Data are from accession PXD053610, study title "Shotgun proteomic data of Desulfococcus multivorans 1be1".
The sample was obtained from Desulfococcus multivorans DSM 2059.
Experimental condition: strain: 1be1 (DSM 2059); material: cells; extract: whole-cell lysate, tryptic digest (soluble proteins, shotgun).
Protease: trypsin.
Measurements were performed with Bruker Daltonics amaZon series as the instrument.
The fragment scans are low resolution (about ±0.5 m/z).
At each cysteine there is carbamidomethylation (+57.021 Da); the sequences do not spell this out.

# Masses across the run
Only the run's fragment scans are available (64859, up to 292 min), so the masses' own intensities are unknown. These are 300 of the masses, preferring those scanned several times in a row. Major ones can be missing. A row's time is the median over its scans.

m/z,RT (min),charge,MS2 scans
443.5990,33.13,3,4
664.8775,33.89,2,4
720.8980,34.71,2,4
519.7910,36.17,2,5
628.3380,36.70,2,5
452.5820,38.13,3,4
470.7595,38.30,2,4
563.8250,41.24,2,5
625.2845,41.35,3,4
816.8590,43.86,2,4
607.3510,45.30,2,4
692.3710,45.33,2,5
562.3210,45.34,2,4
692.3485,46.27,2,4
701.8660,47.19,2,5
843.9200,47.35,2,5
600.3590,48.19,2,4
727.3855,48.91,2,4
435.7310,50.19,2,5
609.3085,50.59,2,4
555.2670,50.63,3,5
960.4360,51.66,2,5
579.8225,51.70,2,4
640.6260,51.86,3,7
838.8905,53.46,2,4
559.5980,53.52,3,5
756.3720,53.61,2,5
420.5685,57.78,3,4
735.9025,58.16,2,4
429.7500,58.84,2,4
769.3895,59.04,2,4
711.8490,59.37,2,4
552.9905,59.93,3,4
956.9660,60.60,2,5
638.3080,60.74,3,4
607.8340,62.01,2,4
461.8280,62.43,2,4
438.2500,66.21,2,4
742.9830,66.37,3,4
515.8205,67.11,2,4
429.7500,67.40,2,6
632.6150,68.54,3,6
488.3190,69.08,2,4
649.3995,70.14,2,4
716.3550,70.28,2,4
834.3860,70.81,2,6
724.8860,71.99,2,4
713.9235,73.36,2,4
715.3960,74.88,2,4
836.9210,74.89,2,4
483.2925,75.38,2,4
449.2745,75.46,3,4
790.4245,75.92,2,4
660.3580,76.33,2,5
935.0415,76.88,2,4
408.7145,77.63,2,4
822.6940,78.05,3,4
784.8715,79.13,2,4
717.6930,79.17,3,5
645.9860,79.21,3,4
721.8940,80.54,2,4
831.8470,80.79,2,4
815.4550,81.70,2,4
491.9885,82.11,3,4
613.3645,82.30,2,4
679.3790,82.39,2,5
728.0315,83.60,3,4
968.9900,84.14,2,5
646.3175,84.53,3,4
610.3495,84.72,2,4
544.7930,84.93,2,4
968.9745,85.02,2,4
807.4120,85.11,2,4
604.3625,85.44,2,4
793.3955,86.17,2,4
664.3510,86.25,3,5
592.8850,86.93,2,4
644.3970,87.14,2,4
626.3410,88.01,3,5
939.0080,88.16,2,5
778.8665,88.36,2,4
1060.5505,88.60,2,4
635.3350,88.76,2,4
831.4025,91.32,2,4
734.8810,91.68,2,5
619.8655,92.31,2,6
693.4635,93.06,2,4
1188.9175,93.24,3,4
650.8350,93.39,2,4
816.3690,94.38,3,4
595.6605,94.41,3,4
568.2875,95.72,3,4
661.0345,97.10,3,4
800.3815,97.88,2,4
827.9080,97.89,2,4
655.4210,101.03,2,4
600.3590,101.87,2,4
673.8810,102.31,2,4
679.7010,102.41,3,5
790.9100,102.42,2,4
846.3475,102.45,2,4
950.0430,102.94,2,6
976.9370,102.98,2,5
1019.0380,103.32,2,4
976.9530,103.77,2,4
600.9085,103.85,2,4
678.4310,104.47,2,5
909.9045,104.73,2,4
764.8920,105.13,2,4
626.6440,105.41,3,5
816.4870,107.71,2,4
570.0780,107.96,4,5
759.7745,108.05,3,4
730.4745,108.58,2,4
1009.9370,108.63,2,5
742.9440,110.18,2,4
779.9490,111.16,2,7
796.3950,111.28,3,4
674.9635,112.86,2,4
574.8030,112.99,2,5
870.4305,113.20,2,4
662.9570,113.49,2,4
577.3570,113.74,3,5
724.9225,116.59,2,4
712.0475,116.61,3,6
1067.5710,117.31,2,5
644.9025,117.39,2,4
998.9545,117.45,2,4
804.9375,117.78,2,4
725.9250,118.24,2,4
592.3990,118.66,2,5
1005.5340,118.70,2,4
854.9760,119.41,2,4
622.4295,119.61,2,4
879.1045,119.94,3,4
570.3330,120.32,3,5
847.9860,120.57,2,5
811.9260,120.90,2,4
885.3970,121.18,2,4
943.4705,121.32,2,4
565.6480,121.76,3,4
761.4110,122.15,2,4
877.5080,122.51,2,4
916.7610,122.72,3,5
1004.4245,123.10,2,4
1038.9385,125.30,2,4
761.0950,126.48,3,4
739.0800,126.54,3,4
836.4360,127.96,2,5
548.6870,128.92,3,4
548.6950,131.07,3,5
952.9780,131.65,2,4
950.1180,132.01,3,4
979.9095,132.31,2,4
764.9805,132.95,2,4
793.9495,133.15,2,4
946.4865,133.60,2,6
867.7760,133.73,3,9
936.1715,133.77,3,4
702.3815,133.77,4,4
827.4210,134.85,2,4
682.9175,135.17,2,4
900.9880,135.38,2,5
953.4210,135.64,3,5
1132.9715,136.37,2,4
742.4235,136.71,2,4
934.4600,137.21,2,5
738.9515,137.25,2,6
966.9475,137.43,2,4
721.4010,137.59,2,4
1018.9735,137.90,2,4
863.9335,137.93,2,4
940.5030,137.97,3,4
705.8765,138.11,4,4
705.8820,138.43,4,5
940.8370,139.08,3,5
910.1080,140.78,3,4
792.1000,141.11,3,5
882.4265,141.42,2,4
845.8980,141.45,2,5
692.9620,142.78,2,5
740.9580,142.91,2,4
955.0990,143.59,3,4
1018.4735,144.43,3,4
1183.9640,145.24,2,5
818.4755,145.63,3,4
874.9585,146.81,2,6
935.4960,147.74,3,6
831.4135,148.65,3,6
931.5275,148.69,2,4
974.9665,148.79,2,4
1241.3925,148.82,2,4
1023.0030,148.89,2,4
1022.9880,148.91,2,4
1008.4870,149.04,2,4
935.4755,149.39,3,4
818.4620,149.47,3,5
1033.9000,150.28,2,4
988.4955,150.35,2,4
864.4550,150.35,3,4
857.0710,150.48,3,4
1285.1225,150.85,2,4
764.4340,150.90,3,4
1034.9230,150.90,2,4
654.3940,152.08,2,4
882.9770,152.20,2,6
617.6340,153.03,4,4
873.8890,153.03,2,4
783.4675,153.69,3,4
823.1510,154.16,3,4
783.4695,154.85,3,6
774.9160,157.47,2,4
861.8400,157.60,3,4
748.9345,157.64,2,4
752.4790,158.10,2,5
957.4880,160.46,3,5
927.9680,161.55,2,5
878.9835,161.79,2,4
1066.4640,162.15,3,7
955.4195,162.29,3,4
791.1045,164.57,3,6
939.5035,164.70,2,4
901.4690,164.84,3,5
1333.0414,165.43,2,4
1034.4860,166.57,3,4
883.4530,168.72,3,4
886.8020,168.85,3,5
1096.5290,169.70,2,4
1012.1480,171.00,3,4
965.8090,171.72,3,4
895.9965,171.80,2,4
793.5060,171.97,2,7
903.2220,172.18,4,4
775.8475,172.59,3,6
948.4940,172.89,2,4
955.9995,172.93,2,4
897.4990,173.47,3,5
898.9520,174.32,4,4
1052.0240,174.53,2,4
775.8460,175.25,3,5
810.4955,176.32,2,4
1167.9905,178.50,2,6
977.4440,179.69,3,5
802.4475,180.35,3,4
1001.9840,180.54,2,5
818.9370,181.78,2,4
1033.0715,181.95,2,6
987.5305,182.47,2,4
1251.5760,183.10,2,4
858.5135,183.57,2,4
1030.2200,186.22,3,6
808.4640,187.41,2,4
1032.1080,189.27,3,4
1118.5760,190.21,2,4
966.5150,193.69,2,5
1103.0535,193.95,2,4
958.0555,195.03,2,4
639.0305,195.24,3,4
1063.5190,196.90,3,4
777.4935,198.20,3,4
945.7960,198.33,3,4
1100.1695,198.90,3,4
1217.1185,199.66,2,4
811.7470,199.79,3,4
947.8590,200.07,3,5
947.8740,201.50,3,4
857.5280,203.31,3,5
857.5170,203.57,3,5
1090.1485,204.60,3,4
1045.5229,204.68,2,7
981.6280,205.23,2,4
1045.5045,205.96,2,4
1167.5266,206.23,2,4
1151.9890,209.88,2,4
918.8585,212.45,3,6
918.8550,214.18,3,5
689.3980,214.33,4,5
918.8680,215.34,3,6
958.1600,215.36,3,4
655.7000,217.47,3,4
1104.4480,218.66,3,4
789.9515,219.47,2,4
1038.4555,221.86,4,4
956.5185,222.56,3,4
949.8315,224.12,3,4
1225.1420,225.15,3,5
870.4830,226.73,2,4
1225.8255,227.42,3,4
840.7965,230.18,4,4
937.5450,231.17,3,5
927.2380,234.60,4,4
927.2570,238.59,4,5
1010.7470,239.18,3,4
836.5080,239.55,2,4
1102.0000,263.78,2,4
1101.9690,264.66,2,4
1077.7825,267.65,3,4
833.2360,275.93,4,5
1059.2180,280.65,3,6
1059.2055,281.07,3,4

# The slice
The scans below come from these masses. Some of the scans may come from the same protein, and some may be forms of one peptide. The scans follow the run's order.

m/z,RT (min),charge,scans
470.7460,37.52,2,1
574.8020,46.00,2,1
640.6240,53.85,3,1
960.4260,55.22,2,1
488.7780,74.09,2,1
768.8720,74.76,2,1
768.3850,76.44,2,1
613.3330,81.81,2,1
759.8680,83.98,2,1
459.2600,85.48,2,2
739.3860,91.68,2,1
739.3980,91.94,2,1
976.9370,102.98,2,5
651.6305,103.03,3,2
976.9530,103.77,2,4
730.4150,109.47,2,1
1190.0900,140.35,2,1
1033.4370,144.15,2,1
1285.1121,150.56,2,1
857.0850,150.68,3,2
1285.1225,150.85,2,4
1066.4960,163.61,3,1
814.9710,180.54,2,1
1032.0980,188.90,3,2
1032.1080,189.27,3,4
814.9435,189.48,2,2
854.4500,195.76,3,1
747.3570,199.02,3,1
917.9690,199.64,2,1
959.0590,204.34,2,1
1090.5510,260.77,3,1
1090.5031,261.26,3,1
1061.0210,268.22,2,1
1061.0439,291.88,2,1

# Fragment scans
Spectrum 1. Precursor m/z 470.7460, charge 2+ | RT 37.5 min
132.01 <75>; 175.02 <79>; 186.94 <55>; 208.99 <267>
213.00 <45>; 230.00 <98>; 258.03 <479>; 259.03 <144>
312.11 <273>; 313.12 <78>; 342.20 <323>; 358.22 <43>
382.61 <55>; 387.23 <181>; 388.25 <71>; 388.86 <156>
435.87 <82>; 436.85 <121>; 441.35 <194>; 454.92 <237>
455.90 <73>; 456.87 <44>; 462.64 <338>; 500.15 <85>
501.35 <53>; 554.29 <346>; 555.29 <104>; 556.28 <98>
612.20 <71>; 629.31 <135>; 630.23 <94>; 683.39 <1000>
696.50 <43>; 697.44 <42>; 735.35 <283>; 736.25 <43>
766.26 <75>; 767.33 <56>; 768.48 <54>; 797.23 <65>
Call: AWEIEHR
Assignment confidence: 90%
Also possible: none
Annotated peaks:
- y5+, 683.39
- b2+, 258.03
- y4+, 554.29
- p-NH3++, 462.64
- y5++, 342.20
- y2+, 312.11
- y3+, 441.35
- b3+, 387.23
- b5+, 629.31
- y4+ M+1, 555.29
- a2+, 230.00
- b4+, 500.15
- y1+, 175.02
- b6+, 766.26

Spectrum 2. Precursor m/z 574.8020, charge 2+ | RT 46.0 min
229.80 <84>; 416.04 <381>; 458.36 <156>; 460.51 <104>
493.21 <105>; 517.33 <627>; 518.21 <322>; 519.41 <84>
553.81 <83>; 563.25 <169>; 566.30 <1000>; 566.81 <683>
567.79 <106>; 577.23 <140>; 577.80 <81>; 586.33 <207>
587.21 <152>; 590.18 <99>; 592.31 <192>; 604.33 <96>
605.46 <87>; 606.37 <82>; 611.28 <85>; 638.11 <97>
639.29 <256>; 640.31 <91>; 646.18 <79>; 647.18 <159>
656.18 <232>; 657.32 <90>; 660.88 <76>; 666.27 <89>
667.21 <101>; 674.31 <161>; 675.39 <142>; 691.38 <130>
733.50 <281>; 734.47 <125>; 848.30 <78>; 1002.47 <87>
Call: DNADFKPTLK
Assignment confidence: 99%
Also possible: none
Annotated peaks:
- y9++, 517.33
- b4+, 416.04
- y6+, 733.50
- y5+, 586.33
- b5+, 563.25
- b6-NH3+, 674.31
- y4+, 458.36
- b6+, 691.38
- y6+ M+1, 734.47
- y8++, 460.51
- b9+, 1002.47

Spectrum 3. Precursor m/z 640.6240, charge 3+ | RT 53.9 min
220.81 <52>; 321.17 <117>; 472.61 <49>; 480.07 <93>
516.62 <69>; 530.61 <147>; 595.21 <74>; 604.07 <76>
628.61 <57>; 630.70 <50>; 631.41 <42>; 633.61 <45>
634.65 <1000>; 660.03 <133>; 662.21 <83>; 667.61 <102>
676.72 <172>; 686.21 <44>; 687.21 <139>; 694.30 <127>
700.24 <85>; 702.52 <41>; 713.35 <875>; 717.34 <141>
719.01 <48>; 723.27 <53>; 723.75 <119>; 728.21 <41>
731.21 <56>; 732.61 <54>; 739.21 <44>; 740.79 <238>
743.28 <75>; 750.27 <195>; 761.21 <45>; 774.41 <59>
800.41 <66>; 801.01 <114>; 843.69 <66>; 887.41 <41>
Call: ATHEYGAGTATFYQTSSK
Assignment confidence: 99%
Also possible: none
Annotated peaks:
- p-H2O+++, 634.65
- y6+, 713.35
- b14-H2O++, 740.79
- b14++, 750.27
- b13-H2O++, 676.72
- b11++, 530.61
- y13++, 660.03
- y3+, 321.17
- b10++, 480.07
- b15++, 800.41
- b17++, 887.41

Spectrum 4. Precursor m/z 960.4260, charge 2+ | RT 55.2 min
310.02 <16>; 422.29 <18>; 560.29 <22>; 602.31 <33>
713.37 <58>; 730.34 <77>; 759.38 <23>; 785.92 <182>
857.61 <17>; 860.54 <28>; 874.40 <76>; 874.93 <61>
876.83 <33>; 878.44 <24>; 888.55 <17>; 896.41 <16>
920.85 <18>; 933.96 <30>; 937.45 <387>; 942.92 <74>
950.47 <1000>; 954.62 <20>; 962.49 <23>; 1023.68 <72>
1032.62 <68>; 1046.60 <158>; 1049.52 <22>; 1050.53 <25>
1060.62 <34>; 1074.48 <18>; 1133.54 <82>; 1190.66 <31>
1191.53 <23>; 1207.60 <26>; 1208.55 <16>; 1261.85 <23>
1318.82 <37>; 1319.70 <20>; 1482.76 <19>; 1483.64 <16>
Call: ATHEYGAGTATFYQTSSK
Assignment confidence: 99%
Also possible: none
Annotated peaks:
- y10+, 1133.54
- b7+, 730.34
- y16++, 874.40
- y6+, 713.37
- y13+, 1318.82
- b11+, 1060.62
- b5+, 602.31
- y11+, 1190.66
- y7+, 860.54
- b12+, 1207.60
- y11+ M+1, 1191.53
- y12+, 1261.85
- a8+, 759.38
- y13+ M+1, 1319.70
- y4+, 422.29
- b9+, 888.55
- b12+ M+1, 1208.55

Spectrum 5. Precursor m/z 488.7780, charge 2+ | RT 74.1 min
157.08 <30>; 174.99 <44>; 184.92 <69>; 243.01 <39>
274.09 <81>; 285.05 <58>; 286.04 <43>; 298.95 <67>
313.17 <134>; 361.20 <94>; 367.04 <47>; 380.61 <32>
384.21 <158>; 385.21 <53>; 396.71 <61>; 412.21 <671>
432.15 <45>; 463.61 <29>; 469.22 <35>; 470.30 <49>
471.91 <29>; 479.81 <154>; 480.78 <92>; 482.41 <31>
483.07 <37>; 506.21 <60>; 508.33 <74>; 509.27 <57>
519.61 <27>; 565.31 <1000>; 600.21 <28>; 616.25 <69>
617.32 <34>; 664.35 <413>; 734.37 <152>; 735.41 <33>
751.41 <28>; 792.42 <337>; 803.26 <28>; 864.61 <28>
Call: IAGAVGFSVR
Assignment confidence: 99%
Also possible: none
Annotated peaks:
- y5+, 565.31
- b5+, 412.21
- y6+, 664.35
- y8+, 792.42
- a5+, 384.21
- p-H2O++, 479.81
- b4+, 313.17
- y3+, 361.20
- y2+, 274.09
- y4+, 508.33
- b7+, 616.25
- y8++, 396.71
- y1+, 174.99
- b6+, 469.22
- b7+ M+1, 617.32

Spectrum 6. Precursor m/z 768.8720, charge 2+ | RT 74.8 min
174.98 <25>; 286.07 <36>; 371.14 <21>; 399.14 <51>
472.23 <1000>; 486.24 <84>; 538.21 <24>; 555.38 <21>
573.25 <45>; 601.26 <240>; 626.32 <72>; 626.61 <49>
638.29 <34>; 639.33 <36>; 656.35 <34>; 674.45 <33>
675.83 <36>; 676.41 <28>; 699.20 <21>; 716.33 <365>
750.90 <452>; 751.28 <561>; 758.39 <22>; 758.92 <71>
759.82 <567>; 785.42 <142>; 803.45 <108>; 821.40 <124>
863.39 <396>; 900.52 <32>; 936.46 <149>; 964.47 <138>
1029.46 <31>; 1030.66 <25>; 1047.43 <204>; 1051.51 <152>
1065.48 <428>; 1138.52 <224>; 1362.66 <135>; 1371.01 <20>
Call: GEVISSTFDEPAER
Assignment confidence: 99%
Also possible: none
Annotated peaks:
- y4+, 472.23
- p-H2O++, 759.82
- b10+, 1065.48
- y7+, 863.39
- y6+, 716.33
- y5+, 601.26
- y10+, 1138.52
- b10-H2O+, 1047.43
- y9+, 1051.51
- b9+, 936.46
- y8+, 964.47
- b13+, 1362.66
- b8+, 821.40
- b8-H2O+, 803.45
- b5+, 486.24
- y11++, 626.32
- b4+, 399.14
- b6+, 573.25
- y12++, 675.83
- b7-H2O+, 656.35
- b7+, 674.45
- y1+, 174.98
- y6-NH3+, 699.20
- a4+, 371.14
- b6-H2O+, 555.38

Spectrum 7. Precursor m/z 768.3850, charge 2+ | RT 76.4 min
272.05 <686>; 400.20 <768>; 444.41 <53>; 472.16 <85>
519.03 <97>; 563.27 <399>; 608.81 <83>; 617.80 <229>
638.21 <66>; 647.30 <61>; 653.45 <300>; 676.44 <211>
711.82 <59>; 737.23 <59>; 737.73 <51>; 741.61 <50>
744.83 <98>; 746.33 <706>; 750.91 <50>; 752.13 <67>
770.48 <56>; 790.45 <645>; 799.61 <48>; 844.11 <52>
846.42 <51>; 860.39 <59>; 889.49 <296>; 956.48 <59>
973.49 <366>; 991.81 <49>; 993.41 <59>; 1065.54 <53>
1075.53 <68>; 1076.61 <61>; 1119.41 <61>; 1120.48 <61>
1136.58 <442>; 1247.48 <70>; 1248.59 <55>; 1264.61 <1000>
Call: MVACGGAVNIYQPR
Assignment confidence: 99%
Also possible: none
Annotated peaks:
- b12+, 1264.61
- y3+, 400.20
- b8+, 746.33
- y2+, 272.05
- y6+, 790.45
- b11+, 1136.58
- y4+, 563.27
- b10+, 973.49
- y12++, 653.45
- y7+, 889.49
- y11++, 617.80
- y5+, 676.44
- b5+, 519.03
- b12-NH3+, 1247.48
- b11-NH3+, 1119.41
- b7+, 647.30
- b10-NH3+, 956.48
- b9+, 860.39
- b12-NH3+ M+1, 1248.59

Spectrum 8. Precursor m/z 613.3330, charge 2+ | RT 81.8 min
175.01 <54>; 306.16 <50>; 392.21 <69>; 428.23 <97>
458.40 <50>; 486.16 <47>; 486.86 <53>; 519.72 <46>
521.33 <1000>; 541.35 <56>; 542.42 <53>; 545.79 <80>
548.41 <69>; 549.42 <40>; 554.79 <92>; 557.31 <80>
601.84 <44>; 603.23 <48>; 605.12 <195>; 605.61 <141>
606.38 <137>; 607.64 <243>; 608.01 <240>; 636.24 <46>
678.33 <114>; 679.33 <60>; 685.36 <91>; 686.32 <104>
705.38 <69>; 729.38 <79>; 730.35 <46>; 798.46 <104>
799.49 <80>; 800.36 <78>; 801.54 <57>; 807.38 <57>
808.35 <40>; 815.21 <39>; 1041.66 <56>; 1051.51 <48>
Call: LAAGDLHELMR
Assignment confidence: 99%
Also possible: none
Annotated peaks:
- y9++, 521.33
- p-NH3++, 605.12
- b7+, 678.33
- y6+, 798.46
- b5+, 428.23
- y5+, 685.36
- y4+, 548.41
- b7+ M+1, 679.33
- b8+, 807.38
- y9+, 1041.66
- b6+, 541.35
- y1+, 175.01
- y2+, 306.16
- b10+, 1051.51

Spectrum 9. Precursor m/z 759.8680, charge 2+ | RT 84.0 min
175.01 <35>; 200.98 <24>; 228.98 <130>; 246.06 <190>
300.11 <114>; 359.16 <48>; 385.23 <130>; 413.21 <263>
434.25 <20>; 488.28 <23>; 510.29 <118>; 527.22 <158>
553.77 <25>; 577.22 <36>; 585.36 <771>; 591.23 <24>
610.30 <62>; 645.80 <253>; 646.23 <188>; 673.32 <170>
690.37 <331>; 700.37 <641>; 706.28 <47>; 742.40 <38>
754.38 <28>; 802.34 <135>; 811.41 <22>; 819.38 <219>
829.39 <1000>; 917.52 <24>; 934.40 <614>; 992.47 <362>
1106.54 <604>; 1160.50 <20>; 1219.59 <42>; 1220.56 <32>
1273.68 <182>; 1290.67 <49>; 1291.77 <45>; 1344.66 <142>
Call: VEAINYEDPEIAR
Assignment confidence: 99%
Also possible: none
Annotated peaks:
- y7+, 829.39
- y5+, 585.36
- y6+, 700.37
- b8+, 934.40
- y9+, 1106.54
- y8+, 992.47
- b6+, 690.37
- b4+, 413.21
- y11++, 645.80
- b7+, 819.38
- y2+, 246.06
- b11+, 1273.68
- b6-NH3+, 673.32
- b5+, 527.22
- b12+, 1344.66
- b7-NH3+, 802.34
- b2+, 228.98
- a4+, 385.23
- b5-NH3+, 510.29
- b3+, 300.11
- y10++, 610.30
- y11+, 1290.67
- y3+, 359.16
- y11+ M+1, 1291.77
- y10+, 1219.59
- y1+, 175.01
- y10+ M+1, 1220.56
- y9++, 553.77
- a2+, 200.98
- b8-NH3+, 917.52
- y4+, 488.28
- y7-H2O+, 811.41
- b10+, 1160.50

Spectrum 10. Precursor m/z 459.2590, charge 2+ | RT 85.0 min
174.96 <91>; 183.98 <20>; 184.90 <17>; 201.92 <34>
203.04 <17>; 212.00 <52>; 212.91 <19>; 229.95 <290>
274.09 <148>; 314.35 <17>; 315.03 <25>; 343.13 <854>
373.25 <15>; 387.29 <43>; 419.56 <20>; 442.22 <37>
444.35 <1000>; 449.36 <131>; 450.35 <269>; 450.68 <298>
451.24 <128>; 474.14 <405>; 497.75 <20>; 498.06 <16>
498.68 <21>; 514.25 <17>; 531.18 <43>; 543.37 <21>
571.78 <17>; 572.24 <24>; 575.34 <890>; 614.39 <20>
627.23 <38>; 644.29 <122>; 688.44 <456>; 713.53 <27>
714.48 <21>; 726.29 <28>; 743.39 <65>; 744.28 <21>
Call: NDLMGLVR
Assignment confidence: 99%
Also possible: none
Annotated peaks:
- y4+, 444.35
- y5+, 575.34
- b3+, 343.13
- y6+, 688.44
- b4+, 474.14
- b2+, 229.95
- p-H2O++, 450.35
- y2+, 274.09
- b6+, 644.29
- y1+, 174.96
- b7+, 743.39
- b2-H2O+, 212.00
- b5+, 531.18
- y3+, 387.29
- b6-NH3+, 627.23
- b7-NH3+, 726.29
- b7+ M+1, 744.28

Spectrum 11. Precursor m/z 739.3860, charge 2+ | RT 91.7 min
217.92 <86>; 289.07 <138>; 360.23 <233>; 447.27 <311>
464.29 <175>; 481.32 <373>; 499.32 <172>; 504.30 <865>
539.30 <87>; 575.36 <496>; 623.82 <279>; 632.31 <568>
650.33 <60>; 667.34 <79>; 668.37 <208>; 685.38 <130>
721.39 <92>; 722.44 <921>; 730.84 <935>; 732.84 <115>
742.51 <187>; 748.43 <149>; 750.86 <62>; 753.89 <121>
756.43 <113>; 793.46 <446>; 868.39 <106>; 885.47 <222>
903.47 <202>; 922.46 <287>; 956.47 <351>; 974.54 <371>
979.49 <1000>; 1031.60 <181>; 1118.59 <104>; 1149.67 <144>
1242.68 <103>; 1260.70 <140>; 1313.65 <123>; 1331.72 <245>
Call: TLNGLGEAFAGSAAAK
Assignment confidence: 99%
Also possible: none
Annotated peaks:
- y11+, 979.49
- p-H2O++, 730.84
- y8+, 722.44
- y6+, 504.30
- y14++, 632.31
- y7+, 575.36
- y9+, 793.46
- b5-H2O+, 481.32
- b10+, 974.54
- b10-H2O+, 956.47
- y5+, 447.27
- y10+, 922.46
- b15+, 1331.72
- y4+, 360.23
- b9-H2O+, 885.47
- b7-NH3+, 668.37
- b9+, 903.47
- b11+, 1031.60
- b5+, 499.32
- y13+, 1149.67
- b14+, 1260.70
- b7+, 685.38
- b15-H2O+, 1313.65
- b8+, 756.43
- b12+, 1118.59
- b14-H2O+, 1242.68
- b6-NH3+, 539.30
- b7-H2O+, 667.34

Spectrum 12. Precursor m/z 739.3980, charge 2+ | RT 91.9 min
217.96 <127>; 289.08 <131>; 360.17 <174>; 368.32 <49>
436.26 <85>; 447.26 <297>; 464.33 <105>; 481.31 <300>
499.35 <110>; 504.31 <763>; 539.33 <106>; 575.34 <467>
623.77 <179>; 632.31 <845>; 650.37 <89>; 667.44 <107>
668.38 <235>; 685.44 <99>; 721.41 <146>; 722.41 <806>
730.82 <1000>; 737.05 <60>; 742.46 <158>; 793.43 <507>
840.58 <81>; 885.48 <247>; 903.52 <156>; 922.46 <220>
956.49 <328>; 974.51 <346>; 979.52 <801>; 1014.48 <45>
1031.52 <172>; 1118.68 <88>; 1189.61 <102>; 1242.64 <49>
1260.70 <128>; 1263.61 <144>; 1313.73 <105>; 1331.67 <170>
The same precursor as scan 11 and at about the same time. Recurring here: scan 11's y5+, y6+, y7+, y8+, y9+, y10+, y11+ and y14++.
Call: TLNGLGEAFAGSAAAK
Assignment confidence: 99%
Also possible: none
Annotated peaks:
- p-H2O++, 730.82
- y14++, 632.31
- y8+, 722.41
- y11+, 979.52
- y6+, 504.31
- y9+, 793.43
- y7+, 575.34
- b10+, 974.51
- b10-H2O+, 956.49
- b5-H2O+, 481.31
- y5+, 447.26
- b9-H2O+, 885.48
- b7-NH3+, 668.38
- y10+, 922.46
- y4+, 360.17
- b11+, 1031.52
- b15+, 1331.67
- b9+, 903.52
- y14+, 1263.61
- y3+, 289.08
- b14+, 1260.70
- b5+, 499.35
- b7-H2O+, 667.44
- b6-NH3+, 539.33
- b15-H2O+, 1313.73
- b13+, 1189.61
- b7+, 685.44
- b12+, 1118.68
- b14-H2O+, 1242.64
- b4-H2O+, 368.32
- b11-NH3+, 1014.48

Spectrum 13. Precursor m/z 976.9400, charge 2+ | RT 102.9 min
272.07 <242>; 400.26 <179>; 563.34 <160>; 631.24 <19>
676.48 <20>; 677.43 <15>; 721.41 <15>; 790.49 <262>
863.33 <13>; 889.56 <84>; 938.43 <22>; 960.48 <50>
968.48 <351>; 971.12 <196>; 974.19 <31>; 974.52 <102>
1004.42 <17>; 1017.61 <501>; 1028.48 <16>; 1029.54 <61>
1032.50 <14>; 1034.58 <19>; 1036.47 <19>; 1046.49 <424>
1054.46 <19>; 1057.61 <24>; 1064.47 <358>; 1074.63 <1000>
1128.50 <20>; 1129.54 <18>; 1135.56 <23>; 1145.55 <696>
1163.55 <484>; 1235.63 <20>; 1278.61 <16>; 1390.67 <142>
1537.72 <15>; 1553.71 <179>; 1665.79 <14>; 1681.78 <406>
Against scan 7, the neutral mass is about 417.11 Da heavier. Shared peaks include that scan's y2+, y3+, y4+, y5+, y6+ and y7+. Shifted by that mass: that scan's b7+ to 1064.47 (b11+ here), b8+ to 1163.55 (b12+ here), b10+ to 1390.67 (b14+ here), b11+ to 1553.71 (b15+ here), b12+ to 1681.78 (b16+ here).
Call: ANTMMVACGGAVNIYQPR
Assignment confidence: 98%
Also possible: none
Annotated peaks:
- y10+, 1074.63
- b12-H2O+, 1145.55
- y9+, 1017.61
- b12+, 1163.55
- b11-H2O+, 1046.49
- b16+, 1681.78
- b11+, 1064.47
- y6+, 790.49
- y2+, 272.07
- b15+, 1553.71
- y3+, 400.26
- y4+, 563.34
- b14+, 1390.67
- y7+, 889.56
- y8+, 960.48
- y10-NH3+, 1057.61
- a12+, 1135.56
- y5+, 676.48

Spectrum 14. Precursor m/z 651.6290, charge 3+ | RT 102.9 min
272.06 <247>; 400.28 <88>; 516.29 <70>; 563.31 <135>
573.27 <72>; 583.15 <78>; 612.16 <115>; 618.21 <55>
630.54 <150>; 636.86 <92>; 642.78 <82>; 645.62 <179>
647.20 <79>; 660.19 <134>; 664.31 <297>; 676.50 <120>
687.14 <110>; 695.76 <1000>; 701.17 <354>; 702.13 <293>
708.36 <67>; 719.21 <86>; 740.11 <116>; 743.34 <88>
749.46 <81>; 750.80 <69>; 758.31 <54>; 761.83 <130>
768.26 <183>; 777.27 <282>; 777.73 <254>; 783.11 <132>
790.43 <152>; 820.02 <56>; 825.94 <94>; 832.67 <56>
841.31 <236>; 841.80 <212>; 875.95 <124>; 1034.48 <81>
The same neutral mass as scan 13, in a different charge state and at about the same time. Shared peaks include that scan's y2+, y3+, y4+, y5+ and y6+.
Call: ANTMMVACGGAVNIYQPR
Assignment confidence: 90%
Also possible: none
Annotated peaks:
- b14++, 695.76
- b15++, 777.27
- y2+, 272.06
- b16++, 841.31
- y14++ or b15-H2O++, 768.26
- p-H2O+++, 645.62
- y6+, 790.43
- y4+, 563.31
- y5+, 676.50
- y3+, 400.28
- b7+, 719.21
- b12-H2O++, 573.27
- b16-H2O++, 832.67
- y11++, 618.21

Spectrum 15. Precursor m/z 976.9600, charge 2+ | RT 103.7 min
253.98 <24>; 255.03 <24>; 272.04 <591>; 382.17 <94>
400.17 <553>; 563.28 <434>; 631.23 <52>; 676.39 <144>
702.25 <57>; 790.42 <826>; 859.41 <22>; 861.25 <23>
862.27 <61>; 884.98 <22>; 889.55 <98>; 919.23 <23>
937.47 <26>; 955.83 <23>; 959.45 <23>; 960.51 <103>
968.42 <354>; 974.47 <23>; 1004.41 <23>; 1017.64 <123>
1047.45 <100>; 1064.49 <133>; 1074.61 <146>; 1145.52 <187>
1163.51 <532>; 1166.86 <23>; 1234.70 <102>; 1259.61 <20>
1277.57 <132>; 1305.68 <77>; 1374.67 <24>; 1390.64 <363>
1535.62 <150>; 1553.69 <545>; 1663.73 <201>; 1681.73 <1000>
Same precursor as scan 13. Shared peaks include that scan's y2+, y4+, y5+, y6+, y7+, y8+, y9+ and y10+.
Call: ANTMMVACGGAVNIYQPR
Assignment confidence: 99%
Also possible: none
Annotated peaks:
- b16+, 1681.73
- y6+, 790.42
- y2+, 272.04
- y3+ or b4-H2O+, 400.17
- b15+, 1553.69
- b12+, 1163.51
- y4+, 563.28
- b14+, 1390.64
- p-H2O++, 968.42
- b16-H2O+, 1663.73
- b12-H2O+, 1145.52
- y14+ or b15-H2O+, 1535.62
- y10+, 1074.61
- y5+, 676.39
- b11+, 1064.49
- b13+, 1277.57
- y9+, 1017.64
- y8+, 960.51
- y11+, 1234.70
- b11-NH3+, 1047.45
- y7+, 889.55
- y3-H2O+, 382.17
- y12+, 1305.68
- b8-NH3+, 862.27
- b7-NH3+, 702.25
- b6-NH3+, 631.23
- b8-H2O+, 861.25
- b9-NH3+, 919.23
- b13-H2O+, 1259.61

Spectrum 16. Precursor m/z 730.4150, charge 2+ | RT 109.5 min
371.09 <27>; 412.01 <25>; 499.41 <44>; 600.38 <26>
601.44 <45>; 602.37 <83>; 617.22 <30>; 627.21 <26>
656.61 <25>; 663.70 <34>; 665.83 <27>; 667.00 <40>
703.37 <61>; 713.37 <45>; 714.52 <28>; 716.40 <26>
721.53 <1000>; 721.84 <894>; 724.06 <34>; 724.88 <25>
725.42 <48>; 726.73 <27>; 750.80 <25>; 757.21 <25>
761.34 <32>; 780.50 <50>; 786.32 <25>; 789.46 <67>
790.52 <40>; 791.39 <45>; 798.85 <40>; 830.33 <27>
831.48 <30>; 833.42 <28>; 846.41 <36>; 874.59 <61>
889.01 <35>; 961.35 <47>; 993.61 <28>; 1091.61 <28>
Call: EELVDLVYKPVR
Assignment confidence: 65%
Also possible: none
Annotated peaks:
- p-H2O++, 721.53
- y7+, 874.59
- b7-H2O+, 780.50
- y4+, 499.41

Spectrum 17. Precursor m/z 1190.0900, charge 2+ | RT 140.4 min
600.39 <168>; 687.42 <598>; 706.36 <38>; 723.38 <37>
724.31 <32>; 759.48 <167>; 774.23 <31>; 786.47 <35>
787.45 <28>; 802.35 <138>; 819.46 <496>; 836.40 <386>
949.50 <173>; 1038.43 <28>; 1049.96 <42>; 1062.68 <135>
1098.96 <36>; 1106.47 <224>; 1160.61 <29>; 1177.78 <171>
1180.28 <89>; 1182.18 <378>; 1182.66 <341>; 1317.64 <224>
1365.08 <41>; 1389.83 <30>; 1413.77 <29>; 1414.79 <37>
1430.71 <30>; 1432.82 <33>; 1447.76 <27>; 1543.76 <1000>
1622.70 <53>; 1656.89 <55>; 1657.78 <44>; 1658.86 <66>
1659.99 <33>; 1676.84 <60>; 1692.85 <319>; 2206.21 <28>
Call: APNYNYLPGPDDIYVSPSQIR
Assignment confidence: 99%
Also possible: none
Annotated peaks:
- y14+, 1543.76
- y6+, 687.42
- b7-NH3+, 819.46
- b7+, 836.40
- b15+, 1692.85
- b12+, 1317.64
- y19++, 1106.47
- y8+, 949.50
- y10+, 1177.78
- y5+, 600.39
- y9+, 1062.68
- y15+, 1656.89
- y15+ M+1, 1657.78
- b6-NH3+, 706.36
- b6+, 723.38
- y7+, 786.47
- b13+, 1430.71
- y12+, 1389.83
- y10-NH3+, 1160.61
- b13-NH3+, 1413.77

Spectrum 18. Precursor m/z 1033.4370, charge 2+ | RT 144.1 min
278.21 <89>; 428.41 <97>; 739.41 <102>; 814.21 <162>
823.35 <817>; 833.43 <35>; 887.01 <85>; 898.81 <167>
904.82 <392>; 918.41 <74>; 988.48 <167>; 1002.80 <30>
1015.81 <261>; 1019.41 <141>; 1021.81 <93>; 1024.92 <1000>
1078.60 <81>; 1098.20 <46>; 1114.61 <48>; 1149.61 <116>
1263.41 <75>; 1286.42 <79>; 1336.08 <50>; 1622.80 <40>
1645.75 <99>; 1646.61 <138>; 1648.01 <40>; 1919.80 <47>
Call: AWYPVWNAGSTYTMCMK
Assignment confidence: 99%
Also possible: none
Annotated peaks:
- p-H2O++, 1024.92
- y14++, 823.35
- y15++, 904.82
- b8+, 988.48
- y10+, 1149.61
- y14+, 1645.75
- y2+, 278.21
- y9+, 1078.60
- y11+, 1263.41
- b10-H2O+, 1114.61
- b16+, 1919.80
- y6+, 833.43

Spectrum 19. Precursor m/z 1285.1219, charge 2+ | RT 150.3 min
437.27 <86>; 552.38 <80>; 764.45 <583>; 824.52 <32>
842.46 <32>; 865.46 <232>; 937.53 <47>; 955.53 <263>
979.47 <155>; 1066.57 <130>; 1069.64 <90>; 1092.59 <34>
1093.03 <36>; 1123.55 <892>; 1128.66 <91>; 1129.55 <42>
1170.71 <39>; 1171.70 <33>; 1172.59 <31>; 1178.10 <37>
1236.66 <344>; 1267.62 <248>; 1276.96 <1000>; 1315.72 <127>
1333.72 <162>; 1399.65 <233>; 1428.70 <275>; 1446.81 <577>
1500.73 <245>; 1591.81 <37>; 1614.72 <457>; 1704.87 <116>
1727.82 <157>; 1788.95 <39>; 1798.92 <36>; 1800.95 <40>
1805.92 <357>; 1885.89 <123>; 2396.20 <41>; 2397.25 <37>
Call: SGAVAQGLSAINTYIGSNTPDDYVR
Assignment confidence: 99%
Also possible: none
Annotated peaks:
- y10+, 1123.55
- y6+, 764.45
- b15+, 1446.81
- y14+, 1614.72
- b19+, 1805.92
- y11+, 1236.66
- b15-H2O+, 1428.70
- b11+, 955.53
- y13+, 1500.73
- y12+, 1399.65
- y7+, 865.46
- b14+, 1333.72
- y15+, 1727.82
- y8+, 979.47
- y9+, 1066.57
- b14-H2O+, 1315.72
- y17+, 1885.89
- b18+, 1704.87
- b12+, 1069.64
- y3+, 437.27
- y4+, 552.38
- b11-H2O+, 937.53
- b19-NH3+, 1788.95
- b13+, 1170.71
- y16+, 1798.92
- y20++, 1093.03
- b13+ M+1, 1171.70
- b10+, 842.46
- b10-H2O+, 824.52

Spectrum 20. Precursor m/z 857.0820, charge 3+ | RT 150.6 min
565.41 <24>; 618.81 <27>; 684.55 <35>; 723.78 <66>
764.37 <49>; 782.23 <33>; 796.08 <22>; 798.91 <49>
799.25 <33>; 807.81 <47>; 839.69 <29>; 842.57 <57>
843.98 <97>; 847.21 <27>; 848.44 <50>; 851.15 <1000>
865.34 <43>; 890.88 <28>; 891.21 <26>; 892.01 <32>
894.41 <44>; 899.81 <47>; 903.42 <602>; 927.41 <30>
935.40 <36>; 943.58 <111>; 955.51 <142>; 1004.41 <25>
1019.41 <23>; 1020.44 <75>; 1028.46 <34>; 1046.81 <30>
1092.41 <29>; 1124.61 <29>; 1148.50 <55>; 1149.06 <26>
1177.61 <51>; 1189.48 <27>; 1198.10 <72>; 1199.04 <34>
The same neutral mass as scan 19, in a different charge state and at about the same time. Recurring here: that scan's b10+, b11+, y6+ and y7+.
Call: SGAVAQGLSAINTYIGSNTPDDYVR
Assignment confidence: 90%
Also possible: none
Annotated peaks:
- p-H2O+++, 851.15
- b19++, 903.42
- b11+, 955.51
- y17++, 943.58
- b18-H2O++, 843.98
- b24++, 1198.10
- b10+, 842.57
- y22++, 1177.61
- y6+, 764.37
- y7+, 865.34
- b8+, 684.55

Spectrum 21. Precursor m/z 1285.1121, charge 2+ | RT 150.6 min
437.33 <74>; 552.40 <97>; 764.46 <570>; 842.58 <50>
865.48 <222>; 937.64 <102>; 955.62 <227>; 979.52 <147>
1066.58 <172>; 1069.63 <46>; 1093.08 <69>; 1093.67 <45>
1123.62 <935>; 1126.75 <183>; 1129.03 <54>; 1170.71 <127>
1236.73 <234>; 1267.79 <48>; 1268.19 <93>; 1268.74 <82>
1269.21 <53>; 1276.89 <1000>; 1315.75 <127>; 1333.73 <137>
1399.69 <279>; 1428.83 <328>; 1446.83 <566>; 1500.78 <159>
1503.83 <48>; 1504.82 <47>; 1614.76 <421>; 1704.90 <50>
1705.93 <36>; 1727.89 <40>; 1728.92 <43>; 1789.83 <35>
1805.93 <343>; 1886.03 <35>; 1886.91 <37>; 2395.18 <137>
Same neutral mass as scan 20, in a different charge state and at about the same time. Recurring here: scan 20's b10+, b11+, y6+ and y7+.
Call: SGAVAQGLSAINTYIGSNTPDDYVR
Assignment confidence: 99%
Also possible: none
Annotated peaks:
- y10+, 1123.62
- y6+, 764.46
- b15+, 1446.83
- y14+, 1614.76
- b19+, 1805.93
- b15-H2O+, 1428.83
- y12+, 1399.69
- y11+, 1236.73
- b11+, 955.62
- y7+, 865.48
- y9+, 1066.58
- y13+, 1500.78
- y8+, 979.52
- b24+, 2395.18
- b14+, 1333.73
- b13+, 1170.71
- b14-H2O+, 1315.75
- b11-H2O+, 937.64
- y4+, 552.40
- y3+, 437.33
- b18+, 1704.90
- b10+, 842.58
- b16+, 1503.83
- b16+ M+1, 1504.82
- b12+, 1069.63
- y15+ M+1, 1728.92
- y15+, 1727.89
- b18+ M+1, 1705.93

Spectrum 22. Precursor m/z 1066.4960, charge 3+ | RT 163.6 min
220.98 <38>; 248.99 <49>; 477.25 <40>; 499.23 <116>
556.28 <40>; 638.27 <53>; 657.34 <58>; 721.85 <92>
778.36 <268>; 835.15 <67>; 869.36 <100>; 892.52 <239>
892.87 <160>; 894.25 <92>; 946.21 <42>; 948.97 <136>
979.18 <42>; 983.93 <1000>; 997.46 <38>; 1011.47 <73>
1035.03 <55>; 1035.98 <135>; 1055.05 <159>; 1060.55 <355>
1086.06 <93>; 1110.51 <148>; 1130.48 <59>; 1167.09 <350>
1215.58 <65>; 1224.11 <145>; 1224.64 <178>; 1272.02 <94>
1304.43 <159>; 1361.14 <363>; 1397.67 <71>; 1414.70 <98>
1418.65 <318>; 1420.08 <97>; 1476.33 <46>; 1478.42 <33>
Call: TFLDNCNYTTAIDINPAYIKPN(deam)GMMYR
Assignment confidence: 95%
Also possible: none
Annotated peaks:
- y25+++, 983.93
- y23++, 1361.14
- p-H2O+++, 1060.55
- y20++, 1167.09
- y24++, 1418.65
- y13++, 778.36
- y15++, 892.52
- y22++, 1304.43
- y9+, 1110.51
- y21++, 1224.11
- y16++, 948.97
- y8++, 499.23
- y7+, 869.36
- b12+, 1414.70
- y12++, 721.85
- b8-NH3+, 1011.47
- b12-NH3+, 1397.67
- y14++, 835.15
- y5+, 657.34
- y18++, 1035.03
- b2+, 248.99
- y24+++, 946.21
- b4+, 477.25
- a2+, 220.98
- y8+, 997.46

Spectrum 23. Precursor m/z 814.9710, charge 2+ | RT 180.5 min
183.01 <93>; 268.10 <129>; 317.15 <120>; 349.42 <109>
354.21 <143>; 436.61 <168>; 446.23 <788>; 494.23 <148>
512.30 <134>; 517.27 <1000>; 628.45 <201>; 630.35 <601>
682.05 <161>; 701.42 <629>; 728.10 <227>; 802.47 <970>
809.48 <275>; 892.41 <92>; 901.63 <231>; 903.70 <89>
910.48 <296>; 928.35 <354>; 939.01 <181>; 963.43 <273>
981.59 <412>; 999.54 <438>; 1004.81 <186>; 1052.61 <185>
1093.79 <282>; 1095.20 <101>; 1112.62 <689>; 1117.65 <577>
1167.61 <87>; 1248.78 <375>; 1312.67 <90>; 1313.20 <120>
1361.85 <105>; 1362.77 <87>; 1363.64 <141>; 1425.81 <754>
Call: GPIIMDTVTALAELGK
Assignment confidence: 99%
Also possible: none
Annotated peaks:
- y5+, 517.27
- y8+, 802.47
- y4+, 446.23
- b14+, 1425.81
- b11+, 1112.62
- y7+, 701.42
- y6+, 630.35
- y11+, 1117.65
- b10+, 999.54
- b10-H2O+, 981.59
- y12+, 1248.78
- b9+, 928.35
- b9-H2O+, 910.48
- b8-H2O+, 809.48
- y9+, 901.63
- b5-H2O+, 494.23
- b5+, 512.30
- b3+, 268.10
- y3+, 317.15
- y13+, 1361.85
- b13+, 1312.67
- y13+ M+1, 1362.77

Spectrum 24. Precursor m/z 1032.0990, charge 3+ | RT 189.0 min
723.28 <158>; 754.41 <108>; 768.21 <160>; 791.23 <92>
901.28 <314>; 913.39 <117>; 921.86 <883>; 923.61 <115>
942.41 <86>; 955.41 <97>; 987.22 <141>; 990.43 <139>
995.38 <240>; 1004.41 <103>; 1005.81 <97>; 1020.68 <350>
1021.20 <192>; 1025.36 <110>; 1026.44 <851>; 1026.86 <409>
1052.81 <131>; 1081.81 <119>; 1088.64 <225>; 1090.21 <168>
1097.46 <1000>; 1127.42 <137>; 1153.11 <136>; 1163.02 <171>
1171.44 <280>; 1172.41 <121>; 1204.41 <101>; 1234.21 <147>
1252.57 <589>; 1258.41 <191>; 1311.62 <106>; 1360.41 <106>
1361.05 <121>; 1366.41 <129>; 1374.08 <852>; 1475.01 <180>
Call: YPGFYYQADFPGQDDENWFCFVNSK
Assignment confidence: 90%
Also possible: none
Annotated peaks:
- b18++, 1097.46
- y15++, 921.86
- b22++, 1374.08
- p-H2O+++, 1026.44
- b10+, 1252.57
- y7+, 901.28
- b19++, 1171.44
- y16++ or b17-H2O++, 995.38
- y18++ or b18-H2O++, 1088.64
- b24++, 1475.01
- b13++, 768.21
- y11++, 723.28
- y20++, 1234.21
- b8+, 990.43
- y17++, 1052.81
- y6+, 754.41
- b17++, 1004.41
- b6+, 791.23

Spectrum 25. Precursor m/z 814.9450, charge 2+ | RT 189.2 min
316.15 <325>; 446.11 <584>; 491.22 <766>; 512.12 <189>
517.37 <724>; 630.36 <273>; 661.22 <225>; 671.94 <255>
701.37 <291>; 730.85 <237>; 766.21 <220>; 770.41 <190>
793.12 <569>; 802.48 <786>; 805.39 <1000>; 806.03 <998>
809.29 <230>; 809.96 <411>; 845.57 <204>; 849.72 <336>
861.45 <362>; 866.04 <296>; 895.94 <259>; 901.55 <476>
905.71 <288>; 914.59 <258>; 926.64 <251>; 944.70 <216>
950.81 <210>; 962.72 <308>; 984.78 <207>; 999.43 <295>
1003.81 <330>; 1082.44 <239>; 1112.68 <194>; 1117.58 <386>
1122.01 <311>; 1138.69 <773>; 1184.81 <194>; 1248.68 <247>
The same precursor as scan 23, but 9 min later. Recurring here: scan 23's y4+, y5+, y6+, y7+, y8+, y9+, y11+ and y12+.
Call: GPIIMDTVTALAELGK
Assignment confidence: 99%
Also possible: none
Annotated peaks:
- p-H2O++, 806.03
- y8+, 802.48
- y5+, 517.37
- y4+, 446.11
- y9+, 901.55
- y11+, 1117.58
- b10+, 999.43
- y7+, 701.37
- y6+, 630.36
- y12+, 1248.68
- b11+, 1112.68

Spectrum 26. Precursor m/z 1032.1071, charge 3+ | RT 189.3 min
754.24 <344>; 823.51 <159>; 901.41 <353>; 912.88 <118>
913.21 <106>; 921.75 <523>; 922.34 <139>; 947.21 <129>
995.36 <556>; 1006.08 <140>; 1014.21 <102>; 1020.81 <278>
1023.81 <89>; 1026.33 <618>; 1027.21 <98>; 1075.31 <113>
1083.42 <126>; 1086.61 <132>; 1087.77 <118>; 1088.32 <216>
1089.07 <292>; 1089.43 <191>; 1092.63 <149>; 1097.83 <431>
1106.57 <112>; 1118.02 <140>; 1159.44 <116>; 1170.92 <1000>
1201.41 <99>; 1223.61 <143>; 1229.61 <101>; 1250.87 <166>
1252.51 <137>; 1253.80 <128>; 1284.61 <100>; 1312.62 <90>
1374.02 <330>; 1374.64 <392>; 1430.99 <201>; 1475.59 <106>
The same precursor as scan 24 and at about the same time. The peaks in common include that scan's b10+, b18++, b22++, y6+, y7+ and y15++.
Call: YPGFYYQADFPGQDDENWFCFVNSK
Assignment confidence: 90%
Also possible: none
Annotated peaks:
- b19++, 1170.92
- p-H2O+++, 1026.33
- y16++, 995.36
- y15++, 921.75
- b18++, 1097.83
- y7+, 901.41
- y6+, 754.24
- b22++, 1374.02
- b23++, 1430.99
- b20++, 1250.87
- b10+, 1252.51
- y9+, 1201.41
- y10-H2O+, 1312.62

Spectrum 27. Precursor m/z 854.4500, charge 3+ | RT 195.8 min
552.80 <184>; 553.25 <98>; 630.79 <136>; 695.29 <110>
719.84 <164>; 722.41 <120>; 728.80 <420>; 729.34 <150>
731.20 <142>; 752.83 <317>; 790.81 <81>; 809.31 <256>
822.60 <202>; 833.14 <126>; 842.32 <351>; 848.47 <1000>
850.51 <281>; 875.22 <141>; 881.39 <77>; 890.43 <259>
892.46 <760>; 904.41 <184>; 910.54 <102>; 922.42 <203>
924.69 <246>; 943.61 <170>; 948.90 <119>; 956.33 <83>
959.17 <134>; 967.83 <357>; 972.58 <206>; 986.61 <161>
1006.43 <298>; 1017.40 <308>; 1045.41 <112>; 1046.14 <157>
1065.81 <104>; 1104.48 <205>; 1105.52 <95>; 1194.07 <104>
Call: EIDLFVLLIDERPEEVTDMQR selected as M+1
Assignment confidence: 99%
Also possible: none
Annotated peaks:
- p-H2O+++, 848.47
- b12++, 728.80
- b14++, 842.32
- y12++, 752.83
- b17++, 1006.43
- y13++, 809.31
- y9+, 1104.48
- y15++, 922.42
- y9++, 552.80
- b8+, 943.61
- y10++, 630.79
- b14-H2O++, 833.14
- y17++, 1045.41
- y11++, 695.29
- b20++, 1194.07
- y9+ M+1, 1105.52
- b16++, 956.33

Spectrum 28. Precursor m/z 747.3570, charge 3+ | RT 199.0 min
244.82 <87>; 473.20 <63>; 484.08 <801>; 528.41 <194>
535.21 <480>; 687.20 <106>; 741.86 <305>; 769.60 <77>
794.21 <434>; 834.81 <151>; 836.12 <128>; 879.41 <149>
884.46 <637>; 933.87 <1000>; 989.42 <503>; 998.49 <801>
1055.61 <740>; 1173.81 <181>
Call: MLEVVMDLLQTMREDCEK
Assignment confidence: 90%
Also possible: none
Annotated peaks:
- y15++, 933.87
- y7++, 484.08
- y16++, 998.49
- y14++, 884.46
- y16-H2O++, 989.42
- y13++, 834.81
- y6+, 836.12
- b2+, 244.82
- y12++, 769.60
- b4+, 473.20

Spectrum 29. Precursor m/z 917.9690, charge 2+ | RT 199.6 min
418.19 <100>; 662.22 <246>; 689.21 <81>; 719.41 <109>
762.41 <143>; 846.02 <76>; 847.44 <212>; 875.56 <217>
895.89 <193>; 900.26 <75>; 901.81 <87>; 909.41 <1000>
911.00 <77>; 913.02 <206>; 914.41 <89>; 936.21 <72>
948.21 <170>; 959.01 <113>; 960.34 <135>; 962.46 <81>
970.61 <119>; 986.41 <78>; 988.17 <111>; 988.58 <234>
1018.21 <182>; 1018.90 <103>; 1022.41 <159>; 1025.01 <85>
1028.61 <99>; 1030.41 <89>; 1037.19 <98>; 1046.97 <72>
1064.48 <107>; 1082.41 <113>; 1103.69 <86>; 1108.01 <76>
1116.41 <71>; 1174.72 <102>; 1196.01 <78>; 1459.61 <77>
Call: CFIVELLLDANEENR
Assignment confidence: 90%
Also possible: none
Annotated peaks:
- p-H2O++, 909.41
- b8+, 988.58
- b7+, 875.56
- y7+, 847.44
- b6+, 762.41
- y8+, 960.34
- b8-H2O+, 970.61
- b10+, 1174.72
- y3+, 418.19
- b9+, 1103.69

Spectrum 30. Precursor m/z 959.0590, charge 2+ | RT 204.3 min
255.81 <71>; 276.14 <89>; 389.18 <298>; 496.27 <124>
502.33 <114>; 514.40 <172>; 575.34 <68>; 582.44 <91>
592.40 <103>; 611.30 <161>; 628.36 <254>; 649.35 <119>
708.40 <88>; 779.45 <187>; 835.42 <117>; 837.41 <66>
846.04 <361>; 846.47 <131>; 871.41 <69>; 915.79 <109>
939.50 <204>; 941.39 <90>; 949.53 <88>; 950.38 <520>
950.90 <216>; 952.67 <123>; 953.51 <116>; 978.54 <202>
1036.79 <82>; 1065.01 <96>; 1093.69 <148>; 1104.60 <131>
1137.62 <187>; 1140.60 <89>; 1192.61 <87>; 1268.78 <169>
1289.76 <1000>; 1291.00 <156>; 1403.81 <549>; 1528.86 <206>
Call: LLSSLNPVDSLEFLLEK
Assignment confidence: 99%
Also possible: none
Annotated peaks:
- y11+, 1289.76
- y12+, 1403.81
- p-H2O++, 950.38
- y15++, 846.04
- y3+, 389.18
- b6+, 628.36
- b14+, 1528.86
- b9+, 939.50
- y8+, 978.54
- b5+, 514.40
- b12+, 1268.78
- b6-NH3+, 611.30
- y9+, 1093.69
- b5-H2O+, 496.27
- y5+, 649.35
- y4+, 502.33
- y2+, 276.14
- b7-NH3+, 708.40
- y10+, 1192.61

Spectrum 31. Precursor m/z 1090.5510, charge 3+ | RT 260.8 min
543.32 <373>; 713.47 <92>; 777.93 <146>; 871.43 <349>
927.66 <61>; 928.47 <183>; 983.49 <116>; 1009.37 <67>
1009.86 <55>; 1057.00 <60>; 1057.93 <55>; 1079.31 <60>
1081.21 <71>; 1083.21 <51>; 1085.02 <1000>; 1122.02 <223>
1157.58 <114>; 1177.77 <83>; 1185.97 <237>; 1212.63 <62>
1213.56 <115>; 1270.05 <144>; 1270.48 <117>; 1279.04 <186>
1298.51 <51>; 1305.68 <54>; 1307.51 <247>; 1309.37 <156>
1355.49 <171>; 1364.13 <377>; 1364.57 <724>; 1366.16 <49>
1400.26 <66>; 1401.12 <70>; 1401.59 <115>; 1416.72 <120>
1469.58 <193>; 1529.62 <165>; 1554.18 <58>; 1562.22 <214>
Call: EDLIFDLGCHVDDSVHLFEEWGLPIWK
Assignment confidence: 99%
Also possible: none
Annotated peaks:
- b23++, 1364.57
- y4+, 543.32
- y14++, 871.43
- b22++, 1307.51
- b20++, 1185.97
- b25++, 1469.58
- b21++, 1279.04
- y15++, 928.47
- b13+, 1529.62
- y12++, 777.93
- b21-H2O++, 1270.05
- b17++, 983.49
- y9+, 1157.58
- y6+, 713.47
- y25+++, 1009.37
- y23++, 1400.26
- y20++, 1212.63
- b18++, 1057.00
- b22-H2O++, 1298.51

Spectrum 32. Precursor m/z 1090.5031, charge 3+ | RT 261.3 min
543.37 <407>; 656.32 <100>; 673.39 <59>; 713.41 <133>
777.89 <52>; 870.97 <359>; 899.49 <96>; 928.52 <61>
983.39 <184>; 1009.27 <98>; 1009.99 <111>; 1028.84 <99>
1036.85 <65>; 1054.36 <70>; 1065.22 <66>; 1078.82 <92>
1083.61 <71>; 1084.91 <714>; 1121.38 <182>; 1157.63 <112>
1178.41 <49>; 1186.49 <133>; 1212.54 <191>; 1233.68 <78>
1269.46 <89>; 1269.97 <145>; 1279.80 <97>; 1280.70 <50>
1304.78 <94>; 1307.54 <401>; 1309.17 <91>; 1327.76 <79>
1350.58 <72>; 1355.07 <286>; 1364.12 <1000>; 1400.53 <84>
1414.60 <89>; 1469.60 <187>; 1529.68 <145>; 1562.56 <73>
Same precursor as scan 31 and at about the same time. The peaks in common include scan 31's y6+, y9+, y12++, y14++, y15++, y20++, y23++ and y25+++.
Call: EDLIFDLGCHVDDSVHLFEEWGLPIWK
Assignment confidence: 99%
Also possible: none
Annotated peaks:
- b23++, 1364.12
- p-H2O+++, 1084.91
- y4+, 543.37
- b22++, 1307.54
- y14++, 870.97
- b23-H2O++, 1355.07
- y20++, 1212.54
- b25++, 1469.60
- b17++, 983.39
- b19++, 1121.38
- b13+, 1529.68
- b20++, 1186.49
- y6+, 713.41
- y9+, 1157.63
- y5+ or b17+++, 656.32
- y25+++, 1009.27
- y7+, 899.49
- y10+, 1304.78
- b12+, 1414.60
- y21++, 1269.46
- y23++, 1400.53
- y15++, 928.52
- y12++, 777.89

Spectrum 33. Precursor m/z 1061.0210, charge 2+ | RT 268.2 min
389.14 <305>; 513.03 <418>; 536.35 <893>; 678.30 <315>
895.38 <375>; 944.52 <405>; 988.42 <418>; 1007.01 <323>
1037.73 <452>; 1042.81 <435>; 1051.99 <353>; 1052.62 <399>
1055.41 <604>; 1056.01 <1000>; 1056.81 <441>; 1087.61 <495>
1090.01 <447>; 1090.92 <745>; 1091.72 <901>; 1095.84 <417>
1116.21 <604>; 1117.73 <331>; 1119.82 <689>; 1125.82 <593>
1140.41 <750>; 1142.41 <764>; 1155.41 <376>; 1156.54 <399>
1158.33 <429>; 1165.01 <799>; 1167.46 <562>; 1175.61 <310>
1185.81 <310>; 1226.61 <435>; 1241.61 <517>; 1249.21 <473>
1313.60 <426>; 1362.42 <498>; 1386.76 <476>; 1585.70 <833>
Call: EVDILIVGGGMAACGAAFEIK
Assignment confidence: 90%
Also possible: none
Annotated peaks:
- y4+, 536.35
- b17+, 1585.70
- b14+, 1386.76
- y10+, 1037.73
- b13+, 1226.61
- y8+, 895.38
- p-H2O++, 1051.99
- y6+, 678.30
- y3+, 389.14

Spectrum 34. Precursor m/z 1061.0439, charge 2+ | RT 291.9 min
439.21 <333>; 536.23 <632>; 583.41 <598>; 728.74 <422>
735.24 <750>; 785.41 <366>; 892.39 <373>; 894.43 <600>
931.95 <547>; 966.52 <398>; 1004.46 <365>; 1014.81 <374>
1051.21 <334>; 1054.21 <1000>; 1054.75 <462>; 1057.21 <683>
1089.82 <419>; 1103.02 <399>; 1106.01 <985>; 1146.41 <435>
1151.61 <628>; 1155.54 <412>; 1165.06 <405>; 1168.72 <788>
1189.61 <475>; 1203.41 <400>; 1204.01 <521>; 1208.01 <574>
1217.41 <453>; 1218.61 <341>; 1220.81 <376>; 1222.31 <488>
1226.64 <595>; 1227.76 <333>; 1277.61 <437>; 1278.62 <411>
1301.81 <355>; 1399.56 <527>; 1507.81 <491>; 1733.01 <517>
Call: EVDILIVGGGMAACGAAFEIK
Assignment confidence: 90%
Also possible: none
Annotated peaks:
- y11+, 1168.72
- y7+, 735.24
- y4+, 536.23
- b13+, 1226.64
- b12+, 1155.54
- y9+, 966.52
- b4-H2O+, 439.21
- b13+ M+1, 1227.76

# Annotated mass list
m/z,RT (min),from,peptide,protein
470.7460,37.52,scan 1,AWEIEHR,"Adenylylsulfate reductase, alpha subunit (S7UU91)"
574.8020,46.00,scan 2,DNADFKPTLK,"Adenylylsulfate reductase, alpha subunit (S7UU91)"
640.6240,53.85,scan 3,ATHEYGAGTATFYQTSSK,"Adenylylsulfate reductase, alpha subunit (S7UU91)"
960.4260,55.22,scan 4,ATHEYGAGTATFYQTSSK,"Adenylylsulfate reductase, alpha subunit (S7UU91)"
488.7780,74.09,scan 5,IAGAVGFSVR,"Adenylylsulfate reductase, alpha subunit (S7UU91)"
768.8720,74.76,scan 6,GEVISSTFDEPAER,rho
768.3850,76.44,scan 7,MVACGGAVNIYQPR,"Adenylylsulfate reductase, alpha subunit (S7UU91)"
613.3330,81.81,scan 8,LAAGDLHELMR,"Adenylylsulfate reductase, alpha subunit (S7UU91)"
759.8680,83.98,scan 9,VEAINYEDPEIAR,rho
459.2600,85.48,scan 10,NDLMGLVR,"Adenylylsulfate reductase, alpha subunit (S7UU91)"
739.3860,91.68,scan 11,TLNGLGEAFAGSAAAK,"Adenylylsulfate reductase, alpha subunit (S7UU91)"
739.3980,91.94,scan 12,TLNGLGEAFAGSAAAK,"Adenylylsulfate reductase, alpha subunit (S7UU91)"
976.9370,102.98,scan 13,ANTMMVACGGAVNIYQPR,"Adenylylsulfate reductase, alpha subunit (S7UU91)"
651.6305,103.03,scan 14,ANTMMVACGGAVNIYQPR,"Adenylylsulfate reductase, alpha subunit (S7UU91)"
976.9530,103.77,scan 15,ANTMMVACGGAVNIYQPR,"Adenylylsulfate reductase, alpha subunit (S7UU91)"
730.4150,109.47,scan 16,EELVDLVYKPVR (uncertain),"Adenylylsulfate reductase, alpha subunit (S7UU91), if the peptide is right"
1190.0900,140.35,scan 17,APNYNYLPGPDDIYVSPSQIR,rho
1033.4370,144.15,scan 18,AWYPVWNAGSTYTMCMK,"Adenylylsulfate reductase, alpha subunit (S7UU91)"
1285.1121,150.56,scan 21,SGAVAQGLSAINTYIGSNTPDDYVR,"Adenylylsulfate reductase, alpha subunit (S7UU91)"
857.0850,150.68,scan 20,SGAVAQGLSAINTYIGSNTPDDYVR,"Adenylylsulfate reductase, alpha subunit (S7UU91)"
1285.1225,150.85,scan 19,SGAVAQGLSAINTYIGSNTPDDYVR,"Adenylylsulfate reductase, alpha subunit (S7UU91)"
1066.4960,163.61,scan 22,TFLDNCNYTTAIDINPAYIKPN(deam)GMMYR,"Adenylylsulfate reductase, alpha subunit (S7UU91)"
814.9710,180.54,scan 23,GPIIMDTVTALAELGK,"Adenylylsulfate reductase, alpha subunit (S7UU91)"
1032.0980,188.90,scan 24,YPGFYYQADFPGQDDENWFCFVNSK,"Adenylylsulfate reductase, alpha subunit (S7UU91)"
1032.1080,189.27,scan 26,YPGFYYQADFPGQDDENWFCFVNSK,"Adenylylsulfate reductase, alpha subunit (S7UU91)"
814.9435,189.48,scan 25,GPIIMDTVTALAELGK,"Adenylylsulfate reductase, alpha subunit (S7UU91)"
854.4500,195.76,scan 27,EIDLFVLLIDERPEEVTDMQR selected as M+1,rho
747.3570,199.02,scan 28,MLEVVMDLLQTMREDCEK,"Adenylylsulfate reductase, alpha subunit (S7UU91)"
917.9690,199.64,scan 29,CFIVELLLDANEENR,"Adenylylsulfate reductase, alpha subunit (S7UU91)"
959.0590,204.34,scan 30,LLSSLNPVDSLEFLLEK,rho
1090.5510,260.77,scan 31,EDLIFDLGCHVDDSVHLFEEWGLPIWK,"Adenylylsulfate reductase, alpha subunit (S7UU91)"
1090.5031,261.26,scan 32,EDLIFDLGCHVDDSVHLFEEWGLPIWK,"Adenylylsulfate reductase, alpha subunit (S7UU91)"
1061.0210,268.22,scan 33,EVDILIVGGGMAACGAAFEIK,"Adenylylsulfate reductase, alpha subunit (S7UU91)"
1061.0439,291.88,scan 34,EVDILIVGGGMAACGAAFEIK,"Adenylylsulfate reductase, alpha subunit (S7UU91)"

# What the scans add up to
- Scans 1, 2, 3, 4, 5, 7, 8, 10, 11, 12, 13, 14, 15, 18, 19, 20, 21, 22, 23, 24, 25, 26, 28, 29, 31, 32, 33 and 34: 18 peptides of Adenylylsulfate reductase, alpha subunit (dsmv_0618, S7UU91). These scans cover residues 23-43, 62-86, 90-124, 185-209, 218-235, 244-260, 295-310, 343-358, 485-494, 510-536, 540-593 and 612-636 of its 657 residues. Scan 16 may belong here too.
- Scans 6, 9, 17, 27 and 30: 5 peptides of Transcription termination factor Rho (rho, S7TX93). These scans cover residues 67-87, 116-128, 198-218, 222-235 and 383-399 of its 415 residues.